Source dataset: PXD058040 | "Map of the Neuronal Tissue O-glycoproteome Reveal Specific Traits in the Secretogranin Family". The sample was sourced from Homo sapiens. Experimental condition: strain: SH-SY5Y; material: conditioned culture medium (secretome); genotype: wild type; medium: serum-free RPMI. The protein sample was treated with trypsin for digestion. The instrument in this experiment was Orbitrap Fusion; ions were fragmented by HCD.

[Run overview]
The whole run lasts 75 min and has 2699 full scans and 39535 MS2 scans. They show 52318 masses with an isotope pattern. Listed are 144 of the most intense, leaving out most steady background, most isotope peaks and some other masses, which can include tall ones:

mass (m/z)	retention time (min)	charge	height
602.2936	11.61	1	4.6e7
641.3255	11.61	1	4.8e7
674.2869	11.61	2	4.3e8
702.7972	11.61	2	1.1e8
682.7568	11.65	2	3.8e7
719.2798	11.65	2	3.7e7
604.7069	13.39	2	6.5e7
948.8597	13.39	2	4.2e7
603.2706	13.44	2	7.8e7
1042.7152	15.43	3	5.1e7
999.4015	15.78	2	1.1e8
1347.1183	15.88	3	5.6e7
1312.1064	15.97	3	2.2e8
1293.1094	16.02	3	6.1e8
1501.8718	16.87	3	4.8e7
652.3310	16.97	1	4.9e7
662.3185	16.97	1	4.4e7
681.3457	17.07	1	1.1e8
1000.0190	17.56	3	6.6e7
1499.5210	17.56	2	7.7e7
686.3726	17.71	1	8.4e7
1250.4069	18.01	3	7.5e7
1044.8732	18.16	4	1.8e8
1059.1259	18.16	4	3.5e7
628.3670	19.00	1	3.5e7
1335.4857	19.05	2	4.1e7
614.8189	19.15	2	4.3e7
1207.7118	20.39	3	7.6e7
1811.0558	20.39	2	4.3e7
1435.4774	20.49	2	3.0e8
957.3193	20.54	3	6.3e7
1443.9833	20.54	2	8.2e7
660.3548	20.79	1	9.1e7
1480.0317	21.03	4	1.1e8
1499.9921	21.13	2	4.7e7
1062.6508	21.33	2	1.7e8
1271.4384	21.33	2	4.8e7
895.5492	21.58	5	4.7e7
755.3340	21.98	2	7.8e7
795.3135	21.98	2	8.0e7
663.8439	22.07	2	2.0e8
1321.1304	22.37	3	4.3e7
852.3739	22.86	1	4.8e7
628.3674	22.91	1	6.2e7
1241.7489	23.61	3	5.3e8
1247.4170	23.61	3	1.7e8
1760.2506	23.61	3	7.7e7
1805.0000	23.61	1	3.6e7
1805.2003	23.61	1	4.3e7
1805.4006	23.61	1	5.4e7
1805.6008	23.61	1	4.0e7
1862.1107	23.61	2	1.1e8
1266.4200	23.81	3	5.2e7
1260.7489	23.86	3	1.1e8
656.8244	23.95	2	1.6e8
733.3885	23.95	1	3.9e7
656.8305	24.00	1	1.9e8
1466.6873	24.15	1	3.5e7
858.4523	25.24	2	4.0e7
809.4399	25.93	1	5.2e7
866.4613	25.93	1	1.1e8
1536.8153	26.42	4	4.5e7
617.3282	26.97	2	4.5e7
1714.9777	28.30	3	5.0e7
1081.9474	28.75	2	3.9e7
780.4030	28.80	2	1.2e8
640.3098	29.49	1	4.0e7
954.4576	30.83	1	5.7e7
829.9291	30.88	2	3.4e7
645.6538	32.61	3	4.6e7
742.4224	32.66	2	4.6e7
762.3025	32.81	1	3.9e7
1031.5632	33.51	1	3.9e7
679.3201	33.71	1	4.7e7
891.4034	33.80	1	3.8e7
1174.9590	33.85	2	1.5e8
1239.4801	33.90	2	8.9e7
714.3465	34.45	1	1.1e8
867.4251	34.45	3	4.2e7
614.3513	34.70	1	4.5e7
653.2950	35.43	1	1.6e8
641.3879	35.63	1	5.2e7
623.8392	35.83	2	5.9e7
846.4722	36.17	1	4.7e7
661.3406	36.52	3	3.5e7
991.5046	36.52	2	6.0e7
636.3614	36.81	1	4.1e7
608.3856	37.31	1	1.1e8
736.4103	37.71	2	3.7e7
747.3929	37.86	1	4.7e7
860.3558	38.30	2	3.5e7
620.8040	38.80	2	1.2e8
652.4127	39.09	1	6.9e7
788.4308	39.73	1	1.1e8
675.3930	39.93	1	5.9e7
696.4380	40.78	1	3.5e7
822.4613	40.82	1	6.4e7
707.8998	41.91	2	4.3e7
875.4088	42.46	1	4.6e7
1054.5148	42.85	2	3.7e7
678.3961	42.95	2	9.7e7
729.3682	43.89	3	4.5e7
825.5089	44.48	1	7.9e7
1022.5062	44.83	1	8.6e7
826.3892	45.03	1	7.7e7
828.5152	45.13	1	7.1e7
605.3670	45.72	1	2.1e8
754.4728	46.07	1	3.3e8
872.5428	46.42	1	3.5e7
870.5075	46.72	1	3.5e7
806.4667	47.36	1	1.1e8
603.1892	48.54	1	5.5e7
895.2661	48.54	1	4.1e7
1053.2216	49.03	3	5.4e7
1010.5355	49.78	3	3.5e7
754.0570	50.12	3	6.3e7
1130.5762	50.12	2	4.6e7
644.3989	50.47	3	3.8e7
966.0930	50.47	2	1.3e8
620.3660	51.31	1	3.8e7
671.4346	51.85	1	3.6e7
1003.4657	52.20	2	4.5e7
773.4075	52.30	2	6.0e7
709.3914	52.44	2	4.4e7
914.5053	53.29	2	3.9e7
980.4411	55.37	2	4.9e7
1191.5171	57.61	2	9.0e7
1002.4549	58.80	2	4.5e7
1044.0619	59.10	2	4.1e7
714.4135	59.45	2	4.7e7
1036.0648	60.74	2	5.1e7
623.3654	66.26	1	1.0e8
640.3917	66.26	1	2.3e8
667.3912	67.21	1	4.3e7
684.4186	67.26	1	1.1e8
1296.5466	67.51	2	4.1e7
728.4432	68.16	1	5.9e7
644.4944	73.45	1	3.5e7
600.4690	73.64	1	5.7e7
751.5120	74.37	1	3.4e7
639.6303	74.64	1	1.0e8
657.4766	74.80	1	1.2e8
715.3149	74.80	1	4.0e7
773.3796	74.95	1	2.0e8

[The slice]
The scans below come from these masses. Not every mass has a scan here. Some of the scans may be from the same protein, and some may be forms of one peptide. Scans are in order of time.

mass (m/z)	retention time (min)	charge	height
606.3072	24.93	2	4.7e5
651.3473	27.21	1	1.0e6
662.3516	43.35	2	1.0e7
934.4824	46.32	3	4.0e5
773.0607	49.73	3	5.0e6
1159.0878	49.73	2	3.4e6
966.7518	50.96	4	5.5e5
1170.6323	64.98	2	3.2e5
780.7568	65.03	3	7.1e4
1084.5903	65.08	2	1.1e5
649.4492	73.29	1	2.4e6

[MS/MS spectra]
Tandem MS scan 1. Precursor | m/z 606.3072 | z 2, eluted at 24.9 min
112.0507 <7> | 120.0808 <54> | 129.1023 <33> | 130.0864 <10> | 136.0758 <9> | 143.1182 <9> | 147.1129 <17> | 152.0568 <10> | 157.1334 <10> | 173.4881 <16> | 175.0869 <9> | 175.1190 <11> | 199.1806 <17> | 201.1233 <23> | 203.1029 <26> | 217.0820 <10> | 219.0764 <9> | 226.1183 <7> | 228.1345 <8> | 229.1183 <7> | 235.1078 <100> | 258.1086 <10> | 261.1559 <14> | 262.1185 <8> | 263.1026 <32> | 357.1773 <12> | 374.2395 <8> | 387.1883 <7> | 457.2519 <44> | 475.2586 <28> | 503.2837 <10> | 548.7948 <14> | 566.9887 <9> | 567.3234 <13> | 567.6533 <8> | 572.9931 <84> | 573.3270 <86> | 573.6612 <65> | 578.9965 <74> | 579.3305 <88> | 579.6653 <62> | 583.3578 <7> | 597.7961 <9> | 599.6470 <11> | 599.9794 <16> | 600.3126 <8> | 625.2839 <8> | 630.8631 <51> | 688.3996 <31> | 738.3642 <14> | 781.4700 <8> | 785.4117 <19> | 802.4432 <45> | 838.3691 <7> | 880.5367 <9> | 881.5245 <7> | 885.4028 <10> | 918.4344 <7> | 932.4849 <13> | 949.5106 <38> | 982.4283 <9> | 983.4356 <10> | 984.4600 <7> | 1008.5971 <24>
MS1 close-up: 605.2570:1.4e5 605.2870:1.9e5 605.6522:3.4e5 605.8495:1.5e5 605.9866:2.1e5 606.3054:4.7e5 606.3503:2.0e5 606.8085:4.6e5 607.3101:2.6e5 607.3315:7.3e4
What each peak is: {"y1": 147.11, "y2": 261.16, "y3": 374.24, "y4": 503.28, "y6": 688.40, "y7": 802.44, "y8": 949.51, "y8 2+": 475.26, "y9 2+": 548.79, "b2": 263.10, "b7": 838.37, "y1-H2O": 129.10, "y1-NH3": 130.09, "y7-NH3": 785.41, "y8-NH3": 932.48, "a2": 235.11, "prec-NH3 2+": 597.80, "int ELN": 357.18, "imm F": 120.08}
Best hit: DFFNGKELNK 99%
From: Heat shock cognate 71 kDa protein (HSPA8, P11142) (or a close relative)

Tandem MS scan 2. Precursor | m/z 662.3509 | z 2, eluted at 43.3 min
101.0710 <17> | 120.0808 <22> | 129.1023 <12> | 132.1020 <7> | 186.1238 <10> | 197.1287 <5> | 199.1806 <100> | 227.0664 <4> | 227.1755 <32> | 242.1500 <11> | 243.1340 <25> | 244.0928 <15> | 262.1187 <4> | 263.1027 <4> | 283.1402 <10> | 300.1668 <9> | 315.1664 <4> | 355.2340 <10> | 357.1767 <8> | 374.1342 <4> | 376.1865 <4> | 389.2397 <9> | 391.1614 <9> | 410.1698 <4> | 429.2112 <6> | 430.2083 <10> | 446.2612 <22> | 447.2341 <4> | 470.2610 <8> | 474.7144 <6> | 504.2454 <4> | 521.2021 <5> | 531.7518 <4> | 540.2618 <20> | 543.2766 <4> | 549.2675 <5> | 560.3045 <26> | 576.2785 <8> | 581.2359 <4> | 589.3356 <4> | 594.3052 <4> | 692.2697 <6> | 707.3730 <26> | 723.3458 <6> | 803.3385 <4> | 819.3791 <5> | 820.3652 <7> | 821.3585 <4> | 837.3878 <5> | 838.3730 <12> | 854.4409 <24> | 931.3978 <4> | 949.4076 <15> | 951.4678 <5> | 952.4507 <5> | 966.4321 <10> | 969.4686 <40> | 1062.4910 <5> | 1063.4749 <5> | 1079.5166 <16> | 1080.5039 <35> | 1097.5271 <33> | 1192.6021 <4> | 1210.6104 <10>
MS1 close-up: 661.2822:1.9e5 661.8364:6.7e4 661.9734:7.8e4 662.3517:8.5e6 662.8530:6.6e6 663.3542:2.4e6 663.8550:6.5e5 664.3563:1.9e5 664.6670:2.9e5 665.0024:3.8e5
What each peak is: {"y1": 132.10, "y3": 389.24, "y4": 446.26, "y5": 560.30, "y6": 707.37, "y7": 854.44, "y8": 969.47, "y9": 1097.53, "y9 2+": 549.27, "y10": 1210.61, "b2": 227.18, "b3": 355.23, "b4": 470.26, "b10": 1192.60, "y2-H2O": 243.13, "y5-NH3": 543.28, "y8-NH3": 952.45, "y9-H2O": 1079.52, "y9-NH3": 1080.50, "y9-H2O 2+": 540.26, "a2": 199.18, "int GK": 186.12, "int LQ": 242.15, "int QD": 244.09, "int FN": 262.12, "int DF": 263.10, "int NGK": 300.17, "int GKE": 315.17, "int LQD": 357.18, "int QDF": 391.16, "int DFF": 410.17, "int NGKE": 429.21, "int FNGK": 447.23, "int LQDF": 504.25, "imm Q": 101.07, "imm F": 120.08}
Best hit: LLQDFFNGKEL 99%
From: Heat shock cognate 71 kDa protein (HSPA8, P11142) (or a close relative)

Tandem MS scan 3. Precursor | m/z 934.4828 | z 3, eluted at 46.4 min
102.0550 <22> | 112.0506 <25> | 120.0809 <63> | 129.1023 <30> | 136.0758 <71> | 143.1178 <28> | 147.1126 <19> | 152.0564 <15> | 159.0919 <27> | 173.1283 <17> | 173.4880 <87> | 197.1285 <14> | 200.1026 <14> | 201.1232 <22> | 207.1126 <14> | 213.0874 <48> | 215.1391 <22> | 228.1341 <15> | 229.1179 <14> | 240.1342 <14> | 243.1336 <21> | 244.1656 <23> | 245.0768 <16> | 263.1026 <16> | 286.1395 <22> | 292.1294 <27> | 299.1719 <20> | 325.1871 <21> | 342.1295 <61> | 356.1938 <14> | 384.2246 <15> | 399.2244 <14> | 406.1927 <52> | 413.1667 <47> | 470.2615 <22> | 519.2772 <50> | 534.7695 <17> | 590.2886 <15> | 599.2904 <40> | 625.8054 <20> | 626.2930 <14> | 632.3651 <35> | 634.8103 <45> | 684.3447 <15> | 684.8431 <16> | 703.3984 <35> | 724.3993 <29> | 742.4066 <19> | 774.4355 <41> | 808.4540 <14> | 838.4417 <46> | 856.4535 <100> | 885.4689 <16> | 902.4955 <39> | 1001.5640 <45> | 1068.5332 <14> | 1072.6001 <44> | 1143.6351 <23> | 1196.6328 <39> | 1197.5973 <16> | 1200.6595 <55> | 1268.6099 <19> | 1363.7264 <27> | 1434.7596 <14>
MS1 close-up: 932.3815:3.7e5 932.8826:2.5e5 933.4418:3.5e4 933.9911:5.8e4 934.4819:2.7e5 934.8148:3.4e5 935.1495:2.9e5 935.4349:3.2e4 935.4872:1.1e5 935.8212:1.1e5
What each peak is: {"y1": 147.11, "y4": 406.19, "y5": 519.28, "y6": 632.37, "y7": 703.40, "y8": 774.44, "y9": 902.50, "y10": 1001.56, "y11": 1072.60, "y12": 1143.64, "y13": 1200.66, "y14": 1363.73, "y15": 1434.76, "b2": 243.13, "b6": 742.41, "b7": 856.45, "b9": 1068.53, "b9 2+": 534.77, "b10 2+": 599.29, "b11": 1268.61, "b11 2+": 634.81, "b12 2+": 684.34, "y1-H2O": 129.10, "y9-NH3": 885.47, "b6-H2O": 724.40, "b7-H2O": 838.44, "b10-H2O 2+": 590.29, "b11-H2O 2+": 625.81, "b11-NH3 2+": 626.29, "a1": 102.06, "a2": 215.14, "int SI-CO": 173.13, "int QA": 200.10, "int SI": 201.12, "int PD": 213.09, "int LN": 228.13, "int DE": 245.08, "int AYG": 292.13, "int AVQ": 299.17, "int INP": 325.19, "int PDE": 342.13, "int QAAI": 384.22, "int PDEA": 413.17, "imm Y": 136.08, "b12 2+ isotope": 684.84}
Best hit: ELNK[Carbamidomethyl]SINPDEAVAYGAAVQAAILSGDK 45%; [Carbamidomethyl]-ELNKSINPDEAVAYGAAVQAAILSGDK 15%
The doubt is over which residue is modified.
From: Heat shock cognate 71 kDa protein (HSPA8, P11142), if the peptide is right

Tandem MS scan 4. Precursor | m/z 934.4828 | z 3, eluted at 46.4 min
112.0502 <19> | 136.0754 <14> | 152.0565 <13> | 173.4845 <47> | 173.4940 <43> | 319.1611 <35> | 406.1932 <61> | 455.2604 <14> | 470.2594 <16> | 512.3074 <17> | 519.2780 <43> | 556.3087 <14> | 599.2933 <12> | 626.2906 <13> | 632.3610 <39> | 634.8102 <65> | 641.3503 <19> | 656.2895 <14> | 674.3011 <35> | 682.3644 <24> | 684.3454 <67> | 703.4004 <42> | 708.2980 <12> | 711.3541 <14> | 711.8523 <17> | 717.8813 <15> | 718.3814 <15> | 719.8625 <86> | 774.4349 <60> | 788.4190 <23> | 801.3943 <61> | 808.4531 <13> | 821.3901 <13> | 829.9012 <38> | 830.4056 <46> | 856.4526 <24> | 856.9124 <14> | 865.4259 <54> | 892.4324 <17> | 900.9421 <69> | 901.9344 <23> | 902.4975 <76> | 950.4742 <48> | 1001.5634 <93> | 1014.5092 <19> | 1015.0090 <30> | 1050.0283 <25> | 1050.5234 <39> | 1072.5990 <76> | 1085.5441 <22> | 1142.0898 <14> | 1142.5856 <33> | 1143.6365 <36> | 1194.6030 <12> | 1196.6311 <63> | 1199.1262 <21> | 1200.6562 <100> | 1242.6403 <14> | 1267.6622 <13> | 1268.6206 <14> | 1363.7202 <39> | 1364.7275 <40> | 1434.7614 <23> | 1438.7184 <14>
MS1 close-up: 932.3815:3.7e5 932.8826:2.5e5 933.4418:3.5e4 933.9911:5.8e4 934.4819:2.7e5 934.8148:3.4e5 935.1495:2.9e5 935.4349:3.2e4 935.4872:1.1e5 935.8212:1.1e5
What each peak is: {"y3": 319.16, "y4": 406.19, "y5": 519.28, "y6": 632.36, "y7": 703.40, "y8": 774.43, "y9": 902.50, "y10": 1001.56, "y11": 1072.60, "y12": 1143.64, "y13": 1200.66, "y14": 1363.72, "y14 2+": 682.36, "y15": 1434.76, "y15 2+": 717.88, "b7": 856.45, "b10 2+": 599.29, "b11": 1268.62, "b11 2+": 634.81, "b12 2+": 684.35, "b13": 1438.72, "b13 2+": 719.86, "b14 2+": 801.39, "b15 2+": 829.90, "b16 2+": 865.43, "b17 2+": 900.94, "b18 2+": 950.47, "b19 2+": 1014.51, "b20 2+": 1050.03, "b21 2+": 1085.54, "b22 2+": 1142.09, "b9-H2O": 1050.52, "b11-NH3 2+": 626.29, "b13-NH3 2+": 711.35, "b15-NH3 2+": 821.39, "b16-NH3 2+": 856.91, "b17-NH3 2+": 892.43, "imm Y": 136.08, "b13-NH3 2+ isotope": 711.85, "y15 2+ isotope": 718.38, "b15 2+ isotope": 830.41, "b19 2+ isotope": 1015.01, "b22 2+ isotope": 1142.59, "y14 isotope": 1364.73}
Best hit: ELNK[Carbamidomethyl]SINPDEAVAYGAAVQAAILSGDK 50%; E[Carbamidomethyl]LNKSINPDEAVAYGAAVQAAILSGDK 5%
The doubt is over which residue is modified.
From: Heat shock cognate 71 kDa protein (HSPA8, P11142), if the peptide is right

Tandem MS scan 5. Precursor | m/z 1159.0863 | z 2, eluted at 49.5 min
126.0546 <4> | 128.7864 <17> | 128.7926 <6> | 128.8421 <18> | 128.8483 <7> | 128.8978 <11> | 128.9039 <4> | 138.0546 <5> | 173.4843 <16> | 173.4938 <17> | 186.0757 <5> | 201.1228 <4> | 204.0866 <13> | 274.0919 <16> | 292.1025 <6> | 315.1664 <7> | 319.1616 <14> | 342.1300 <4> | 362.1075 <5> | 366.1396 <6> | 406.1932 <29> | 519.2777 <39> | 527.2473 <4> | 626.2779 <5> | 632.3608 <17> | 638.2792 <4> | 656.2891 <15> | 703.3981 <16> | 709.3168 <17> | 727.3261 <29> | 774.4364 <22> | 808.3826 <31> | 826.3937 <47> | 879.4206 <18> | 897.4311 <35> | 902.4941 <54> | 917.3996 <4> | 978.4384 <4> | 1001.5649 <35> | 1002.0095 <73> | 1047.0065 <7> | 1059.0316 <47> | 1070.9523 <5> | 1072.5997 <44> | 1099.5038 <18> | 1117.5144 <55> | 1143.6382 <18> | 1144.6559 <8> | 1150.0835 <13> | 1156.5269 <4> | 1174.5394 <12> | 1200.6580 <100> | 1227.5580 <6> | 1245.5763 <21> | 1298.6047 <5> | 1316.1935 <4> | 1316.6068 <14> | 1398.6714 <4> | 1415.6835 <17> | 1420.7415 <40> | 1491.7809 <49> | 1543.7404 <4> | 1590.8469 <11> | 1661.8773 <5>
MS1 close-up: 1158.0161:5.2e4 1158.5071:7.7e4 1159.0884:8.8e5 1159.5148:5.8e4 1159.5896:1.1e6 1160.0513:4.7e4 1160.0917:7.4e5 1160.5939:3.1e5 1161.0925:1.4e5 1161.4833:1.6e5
What each peak is: none made
Best hit: no reliable match

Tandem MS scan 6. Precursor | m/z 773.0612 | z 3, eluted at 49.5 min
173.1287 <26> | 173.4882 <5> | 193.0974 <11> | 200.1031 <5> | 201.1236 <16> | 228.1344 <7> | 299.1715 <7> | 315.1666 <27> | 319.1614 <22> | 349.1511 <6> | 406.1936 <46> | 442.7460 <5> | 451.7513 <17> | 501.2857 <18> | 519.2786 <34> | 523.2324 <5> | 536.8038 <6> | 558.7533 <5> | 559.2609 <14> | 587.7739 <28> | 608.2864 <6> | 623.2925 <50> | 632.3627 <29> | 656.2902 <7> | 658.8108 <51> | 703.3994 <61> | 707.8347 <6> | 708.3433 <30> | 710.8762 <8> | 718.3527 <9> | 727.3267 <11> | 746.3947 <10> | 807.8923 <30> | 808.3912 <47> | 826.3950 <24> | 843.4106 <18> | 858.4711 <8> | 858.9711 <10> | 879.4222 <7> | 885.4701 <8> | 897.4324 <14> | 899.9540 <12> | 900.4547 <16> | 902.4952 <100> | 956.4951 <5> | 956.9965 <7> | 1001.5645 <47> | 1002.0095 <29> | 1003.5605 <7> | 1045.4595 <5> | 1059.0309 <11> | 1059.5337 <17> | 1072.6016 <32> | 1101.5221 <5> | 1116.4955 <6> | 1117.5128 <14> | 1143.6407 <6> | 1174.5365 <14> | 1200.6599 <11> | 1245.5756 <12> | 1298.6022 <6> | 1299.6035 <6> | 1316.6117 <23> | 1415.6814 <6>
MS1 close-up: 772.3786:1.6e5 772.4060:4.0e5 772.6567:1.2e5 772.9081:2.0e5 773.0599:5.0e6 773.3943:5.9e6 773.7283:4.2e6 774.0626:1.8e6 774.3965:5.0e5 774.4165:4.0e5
What each peak is: none made
Best hit: unassigned

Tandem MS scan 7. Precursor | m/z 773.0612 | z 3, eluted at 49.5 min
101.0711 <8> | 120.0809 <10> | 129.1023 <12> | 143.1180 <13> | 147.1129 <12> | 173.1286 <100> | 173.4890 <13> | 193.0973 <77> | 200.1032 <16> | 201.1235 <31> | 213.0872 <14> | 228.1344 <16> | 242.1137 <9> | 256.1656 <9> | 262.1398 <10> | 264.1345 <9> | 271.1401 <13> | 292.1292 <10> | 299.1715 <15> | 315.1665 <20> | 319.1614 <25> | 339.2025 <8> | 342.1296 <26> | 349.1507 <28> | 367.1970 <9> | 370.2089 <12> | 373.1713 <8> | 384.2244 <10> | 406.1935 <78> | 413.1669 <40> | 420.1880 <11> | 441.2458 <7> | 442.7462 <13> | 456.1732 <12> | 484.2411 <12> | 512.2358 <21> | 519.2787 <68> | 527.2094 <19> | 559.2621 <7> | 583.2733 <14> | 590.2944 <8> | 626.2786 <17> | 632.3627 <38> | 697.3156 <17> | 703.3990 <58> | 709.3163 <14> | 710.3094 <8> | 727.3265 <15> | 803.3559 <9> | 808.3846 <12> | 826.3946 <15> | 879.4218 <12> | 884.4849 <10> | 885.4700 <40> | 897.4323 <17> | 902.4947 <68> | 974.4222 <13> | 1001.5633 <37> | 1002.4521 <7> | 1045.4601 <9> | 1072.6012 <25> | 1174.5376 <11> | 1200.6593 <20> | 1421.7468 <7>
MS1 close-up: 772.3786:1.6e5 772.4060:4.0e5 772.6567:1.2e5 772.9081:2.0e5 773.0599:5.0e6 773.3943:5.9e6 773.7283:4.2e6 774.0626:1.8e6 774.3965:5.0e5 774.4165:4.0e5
What each peak is: none made
Best hit: unassigned

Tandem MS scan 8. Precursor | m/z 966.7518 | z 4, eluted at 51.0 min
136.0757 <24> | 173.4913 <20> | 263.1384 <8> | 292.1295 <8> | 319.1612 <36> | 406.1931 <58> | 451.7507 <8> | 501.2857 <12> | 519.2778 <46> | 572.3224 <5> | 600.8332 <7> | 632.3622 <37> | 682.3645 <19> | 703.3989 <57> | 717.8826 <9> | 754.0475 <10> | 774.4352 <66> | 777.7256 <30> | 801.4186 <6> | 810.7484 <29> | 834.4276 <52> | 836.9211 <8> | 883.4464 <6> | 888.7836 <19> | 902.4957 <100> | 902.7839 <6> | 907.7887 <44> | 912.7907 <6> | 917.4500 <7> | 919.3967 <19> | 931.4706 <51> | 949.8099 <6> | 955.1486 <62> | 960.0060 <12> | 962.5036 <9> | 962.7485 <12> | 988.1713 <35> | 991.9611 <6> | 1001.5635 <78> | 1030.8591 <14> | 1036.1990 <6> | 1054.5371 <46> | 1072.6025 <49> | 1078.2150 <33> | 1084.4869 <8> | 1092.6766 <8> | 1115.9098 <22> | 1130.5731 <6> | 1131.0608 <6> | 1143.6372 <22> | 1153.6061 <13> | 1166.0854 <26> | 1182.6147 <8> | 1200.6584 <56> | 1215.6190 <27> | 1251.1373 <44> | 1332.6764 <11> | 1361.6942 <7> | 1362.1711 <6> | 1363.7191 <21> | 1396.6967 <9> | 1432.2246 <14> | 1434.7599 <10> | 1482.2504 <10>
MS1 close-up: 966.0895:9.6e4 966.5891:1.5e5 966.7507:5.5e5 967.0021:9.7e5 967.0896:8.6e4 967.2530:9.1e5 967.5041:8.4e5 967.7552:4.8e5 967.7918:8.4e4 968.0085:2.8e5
What each peak is: {"y3": 319.16, "y4": 406.19, "y5": 519.28, "y6": 632.36, "y7": 703.40, "y8": 774.44, "y9": 902.50, "y9 2+": 451.75, "y10": 1001.56, "y10 2+": 501.29, "y11": 1072.60, "y12": 1143.64, "y12 2+": 572.32, "y13": 1200.66, "y13 2+": 600.83, "y14": 1363.72, "y14 2+": 682.36, "y15": 1434.76, "y15 2+": 717.88, "b16 2+": 960.01, "b19 2+": 1130.57, "b19 3+": 754.05, "b20 2+": 1166.09, "b20 3+": 777.73, "b21 2+": 1215.62, "b21 3+": 810.75, "b22 2+": 1251.14, "b22 3+": 834.43, "b23 2+": 1332.68, "b23 3+": 888.78, "b24 3+": 907.79, "b25 2+": 1396.70, "b25 3+": 931.47, "b26 2+": 1432.22, "b26 3+": 955.15, "b27 3+": 988.17, "b28 3+": 1030.86, "b29 3+": 1054.54, "b30 3+": 1078.22, "b31 3+": 1115.91, "b32 3+": 1153.61, "b33 3+": 1182.61, "b8-H2O": 917.45, "prec-NH3 4+": 962.50, "int AYG": 292.13, "imm Y": 136.08, "prec-NH3 4+ isotope": 962.75}
Best hit: LLQDFFNGK[Carbamidomethyl]ELNKSINPDEAVAYGAAVQAAILSGDK 15%; LLQDFFNGKELNK[Carbamidomethyl]SINPDEAVAYGAAVQAAILSGDK 15%
The doubt is over which residue is modified.
From: Heat shock cognate 71 kDa protein (HSPA8, P11142), if the peptide is right

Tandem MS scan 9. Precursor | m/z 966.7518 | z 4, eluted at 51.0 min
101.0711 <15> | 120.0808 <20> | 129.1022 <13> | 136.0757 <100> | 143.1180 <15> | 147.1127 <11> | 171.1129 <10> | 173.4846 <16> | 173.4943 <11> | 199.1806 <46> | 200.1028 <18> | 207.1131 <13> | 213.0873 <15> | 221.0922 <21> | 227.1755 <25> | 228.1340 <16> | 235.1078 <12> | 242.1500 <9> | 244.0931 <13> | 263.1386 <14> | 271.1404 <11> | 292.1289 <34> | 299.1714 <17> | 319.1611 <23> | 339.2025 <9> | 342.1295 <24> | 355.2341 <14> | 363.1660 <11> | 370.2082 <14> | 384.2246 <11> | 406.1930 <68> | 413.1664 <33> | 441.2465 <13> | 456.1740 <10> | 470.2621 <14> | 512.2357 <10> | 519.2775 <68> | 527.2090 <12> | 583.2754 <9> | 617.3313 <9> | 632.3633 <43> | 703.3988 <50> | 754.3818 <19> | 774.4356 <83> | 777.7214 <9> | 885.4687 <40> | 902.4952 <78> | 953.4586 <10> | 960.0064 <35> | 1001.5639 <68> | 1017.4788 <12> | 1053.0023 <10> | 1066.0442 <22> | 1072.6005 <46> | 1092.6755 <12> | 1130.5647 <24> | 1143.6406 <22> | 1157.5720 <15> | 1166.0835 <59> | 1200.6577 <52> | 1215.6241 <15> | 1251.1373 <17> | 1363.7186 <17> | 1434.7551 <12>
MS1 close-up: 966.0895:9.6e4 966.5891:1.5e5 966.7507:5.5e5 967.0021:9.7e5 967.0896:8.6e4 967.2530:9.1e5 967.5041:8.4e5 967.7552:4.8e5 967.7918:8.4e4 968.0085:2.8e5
What each peak is: {"y1": 147.11, "y3": 319.16, "y4": 406.19, "y5": 519.28, "y6": 632.36, "y7": 703.40, "y8": 774.44, "y9": 902.50, "y10": 1001.56, "y11": 1072.60, "y12": 1143.64, "y13": 1200.66, "y14": 1363.72, "y15": 1434.76, "b2": 227.18, "b3": 355.23, "b4": 470.26, "b5": 617.33, "b16 2+": 960.01, "b18 2+": 1066.04, "b19 2+": 1130.56, "b20 2+": 1166.08, "b20 3+": 777.72, "b21 2+": 1215.62, "b22 2+": 1251.14, "y1-H2O": 129.10, "y9-NH3": 885.47, "b20-NH3 2+": 1157.57, "a2": 199.18, "int AV-CO": 143.12, "int AV": 171.11, "int QA": 200.10, "int AY-CO": 207.11, "int PD": 213.09, "int YG": 221.09, "int LN": 228.13, "int AY": 235.11, "int LQ": 242.15, "int QD": 244.09, "int QAA": 271.14, "int AYG": 292.13, "int AVQ": 299.17, "int PDE": 342.13, "int AYGA": 363.17, "int AAVQ": 370.21, "int QAAI": 384.22, "int PDEA": 413.17, "int NPDE": 456.17, "int PDEAV": 512.24, "int PDEAVA": 583.28, "imm Q": 101.07, "imm F": 120.08, "imm Y": 136.08}
Best hit: LLQDFFNGK[Carbamidomethyl]ELNKSINPDEAVAYGAAVQAAILSGDK 30%; LLQDFFNGKELNK[Carbamidomethyl]SINPDEAVAYGAAVQAAILSGDK 25%
The doubt is over which residue is modified.
From: Heat shock cognate 71 kDa protein (HSPA8, P11142), if the peptide is right

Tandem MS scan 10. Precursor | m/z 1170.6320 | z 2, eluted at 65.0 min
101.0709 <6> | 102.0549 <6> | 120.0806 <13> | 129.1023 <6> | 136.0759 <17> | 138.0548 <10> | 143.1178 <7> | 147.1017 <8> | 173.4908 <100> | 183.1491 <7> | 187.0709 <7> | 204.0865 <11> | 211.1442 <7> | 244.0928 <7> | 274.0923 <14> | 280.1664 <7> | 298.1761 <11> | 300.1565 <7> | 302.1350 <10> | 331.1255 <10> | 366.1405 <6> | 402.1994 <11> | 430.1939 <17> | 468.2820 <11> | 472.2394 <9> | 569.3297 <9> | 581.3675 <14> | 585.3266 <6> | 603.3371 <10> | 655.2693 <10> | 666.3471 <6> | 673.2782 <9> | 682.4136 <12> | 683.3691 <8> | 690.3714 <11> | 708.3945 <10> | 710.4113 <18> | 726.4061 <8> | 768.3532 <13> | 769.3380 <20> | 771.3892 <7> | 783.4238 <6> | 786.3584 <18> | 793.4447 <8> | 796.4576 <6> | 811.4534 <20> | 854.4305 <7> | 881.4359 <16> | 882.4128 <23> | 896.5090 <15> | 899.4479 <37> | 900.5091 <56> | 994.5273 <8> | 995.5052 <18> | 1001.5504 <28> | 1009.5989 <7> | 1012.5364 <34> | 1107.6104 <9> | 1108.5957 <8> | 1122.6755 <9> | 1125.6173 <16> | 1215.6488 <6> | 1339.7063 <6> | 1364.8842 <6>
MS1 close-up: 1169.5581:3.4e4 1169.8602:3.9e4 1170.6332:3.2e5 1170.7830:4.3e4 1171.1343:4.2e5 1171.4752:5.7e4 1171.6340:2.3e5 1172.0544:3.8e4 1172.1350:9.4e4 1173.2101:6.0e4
What each peak is: {"y6": 603.34, "y7": 690.37, "y9": 900.51, "y10": 1001.55, "y12": 1215.65, "b3": 331.13, "b4": 430.19, "b6": 673.28, "b7": 786.36, "b8": 899.45, "b9": 1012.54, "b10": 1125.62, "b12": 1339.71, "y3-H2O": 302.14, "y5-H2O": 472.24, "y6-H2O": 585.33, "b6-H2O": 655.27, "b7-H2O": 768.35, "b7-NH3": 769.34, "b8-H2O": 881.44, "b8-NH3": 882.41, "b9-H2O": 994.53, "b9-NH3": 995.51, "b10-H2O": 1107.61, "b10-NH3": 1108.60, "a4": 402.20, "int PL-CO": 183.15, "int PL": 211.14, "int EN": 244.09, "int VTP-H2O": 280.17, "int VTP": 298.18, "int GIE": 300.16, "int PLSLG": 468.28, "int PLSLGI": 581.37, "imm Q": 101.07, "imm E": 102.05}
Best hit: SENVQDLLLLDVTPLSLGIETA 99%
From: Heat shock cognate 71 kDa protein (HSPA8, P11142) (or a close relative)

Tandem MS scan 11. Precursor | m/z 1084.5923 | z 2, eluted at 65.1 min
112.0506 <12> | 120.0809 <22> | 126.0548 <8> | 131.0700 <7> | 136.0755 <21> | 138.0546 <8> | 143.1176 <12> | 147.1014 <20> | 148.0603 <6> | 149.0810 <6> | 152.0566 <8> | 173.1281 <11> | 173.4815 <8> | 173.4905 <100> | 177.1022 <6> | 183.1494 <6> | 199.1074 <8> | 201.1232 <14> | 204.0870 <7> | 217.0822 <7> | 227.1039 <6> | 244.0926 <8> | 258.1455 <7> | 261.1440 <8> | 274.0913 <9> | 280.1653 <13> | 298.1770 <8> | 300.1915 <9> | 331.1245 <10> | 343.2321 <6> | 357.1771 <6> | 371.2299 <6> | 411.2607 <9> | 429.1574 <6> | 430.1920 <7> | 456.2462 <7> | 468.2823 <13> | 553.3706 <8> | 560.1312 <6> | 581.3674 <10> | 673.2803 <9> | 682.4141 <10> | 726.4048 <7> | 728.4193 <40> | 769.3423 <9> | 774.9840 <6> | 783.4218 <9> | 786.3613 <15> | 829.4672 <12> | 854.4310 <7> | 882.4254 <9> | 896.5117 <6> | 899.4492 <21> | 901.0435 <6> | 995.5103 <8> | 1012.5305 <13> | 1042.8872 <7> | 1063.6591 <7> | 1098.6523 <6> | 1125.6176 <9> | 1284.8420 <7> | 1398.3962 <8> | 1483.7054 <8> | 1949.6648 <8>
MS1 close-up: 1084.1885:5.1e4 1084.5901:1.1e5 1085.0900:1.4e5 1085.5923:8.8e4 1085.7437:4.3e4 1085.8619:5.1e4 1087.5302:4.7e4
Relative to scan 10, this peptide measures about 172.08 Da lighter. Recurring here: that scan's b3, b4, b6, b7, b8, b9 and b10. Moved by the same mass: scan 10's y9 to 728.42 (y7 here), y10 to 829.47 (y8 here).
What each peak is: {"y1": 148.06, "y2": 261.14, "y7": 728.42, "y8": 829.47, "b2": 217.08, "b3": 331.12, "b4": 430.19, "b6": 673.28, "b7": 786.36, "b8": 899.45, "b9": 1012.53, "b10": 1125.62, "b7-NH3": 769.34, "b8-NH3": 882.43, "b9-NH3": 995.51, "int SLG": 258.15, "int VTP-H2O": 280.17, "int VTP": 298.18, "int QDL": 357.18, "int LSLG": 371.23, "int VTPL": 411.26, "int VQDL": 456.25, "int PLSLG": 468.28, "int PLSLGI": 581.37}
Best hit: SENVQDLLLLDVTPLSLGIE 99%
From: Heat shock cognate 71 kDa protein (HSPA8, P11142) (or a close relative)

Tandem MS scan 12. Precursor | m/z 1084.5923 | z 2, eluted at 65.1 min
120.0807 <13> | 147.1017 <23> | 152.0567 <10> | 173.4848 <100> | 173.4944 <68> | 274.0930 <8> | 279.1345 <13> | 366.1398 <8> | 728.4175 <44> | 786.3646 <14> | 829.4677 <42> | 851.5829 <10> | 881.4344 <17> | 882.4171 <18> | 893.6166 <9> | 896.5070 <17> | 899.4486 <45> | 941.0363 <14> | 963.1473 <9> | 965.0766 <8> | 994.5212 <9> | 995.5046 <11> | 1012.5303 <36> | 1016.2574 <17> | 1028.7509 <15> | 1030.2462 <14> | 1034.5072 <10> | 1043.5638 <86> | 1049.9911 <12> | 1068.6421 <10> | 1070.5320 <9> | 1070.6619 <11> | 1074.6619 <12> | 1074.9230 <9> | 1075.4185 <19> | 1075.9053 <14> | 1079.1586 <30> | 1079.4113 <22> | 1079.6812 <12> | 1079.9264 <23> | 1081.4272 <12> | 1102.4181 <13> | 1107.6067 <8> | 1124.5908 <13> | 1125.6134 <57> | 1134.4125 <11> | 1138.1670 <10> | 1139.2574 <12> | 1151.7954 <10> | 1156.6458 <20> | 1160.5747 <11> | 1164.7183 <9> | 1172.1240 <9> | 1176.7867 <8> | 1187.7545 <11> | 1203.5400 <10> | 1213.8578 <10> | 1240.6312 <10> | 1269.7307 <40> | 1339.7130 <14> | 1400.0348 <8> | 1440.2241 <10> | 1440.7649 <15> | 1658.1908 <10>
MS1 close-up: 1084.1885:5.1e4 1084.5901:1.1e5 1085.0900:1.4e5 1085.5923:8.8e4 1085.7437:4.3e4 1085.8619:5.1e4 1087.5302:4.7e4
The same precursor as scan 11 and at about the same time. Shared peaks include scan 11's b7, b8, b9, b10, y7 and y8.
What each peak is: {"y7": 728.42, "y8": 829.47, "y10": 1043.56, "y11": 1156.65, "y12": 1269.73, "b7": 786.36, "b8": 899.45, "b9": 1012.53, "b10": 1125.61, "b12": 1339.71, "b13": 1440.76, "b8-H2O": 881.43, "b8-NH3": 882.42, "b9-H2O": 994.52, "b9-NH3": 995.50, "b10-H2O": 1107.61}
Best hit: SENVQDLLLLDVTPLSLGIE 90%
From: Heat shock cognate 71 kDa protein (HSPA8, P11142) (or a close relative)

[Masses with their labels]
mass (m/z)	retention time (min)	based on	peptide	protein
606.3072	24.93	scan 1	DFFNGKELNK	HSPA8 (or a close relative)
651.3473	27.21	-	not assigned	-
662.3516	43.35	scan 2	LLQDFFNGKEL	HSPA8 (or a close relative)
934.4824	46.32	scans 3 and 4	ELNK[Carbamidomethyl]SINPDEAVAYGAAVQAAILSGDK (only a guess)	HSPA8, if the peptide is right
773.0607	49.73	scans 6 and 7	not assigned	-
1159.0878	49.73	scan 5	not assigned	-
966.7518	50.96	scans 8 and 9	LLQDFFNGK[Carbamidomethyl]ELNKSINPDEAVAYGAAVQAAILSGDK (only a guess)	HSPA8, if the peptide is right
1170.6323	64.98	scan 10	SENVQDLLLLDVTPLSLGIETA	HSPA8 (or a close relative)
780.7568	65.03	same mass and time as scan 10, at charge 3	SENVQDLLLLDVTPLSLGIETA	HSPA8 (or a close relative)
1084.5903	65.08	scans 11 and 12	SENVQDLLLLDVTPLSLGIE	HSPA8 (or a close relative)
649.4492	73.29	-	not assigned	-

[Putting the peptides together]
- Scans 1, 2, 10, 11 and 12: 4 peptides of Heat shock cognate 71 kDa protein (HSPA8, P11142). These scans cover residues 349-361 and 385-406 of its 646 residues. Each could also come from a close relative. Scans 3, 4, 8 and 9 may belong here too.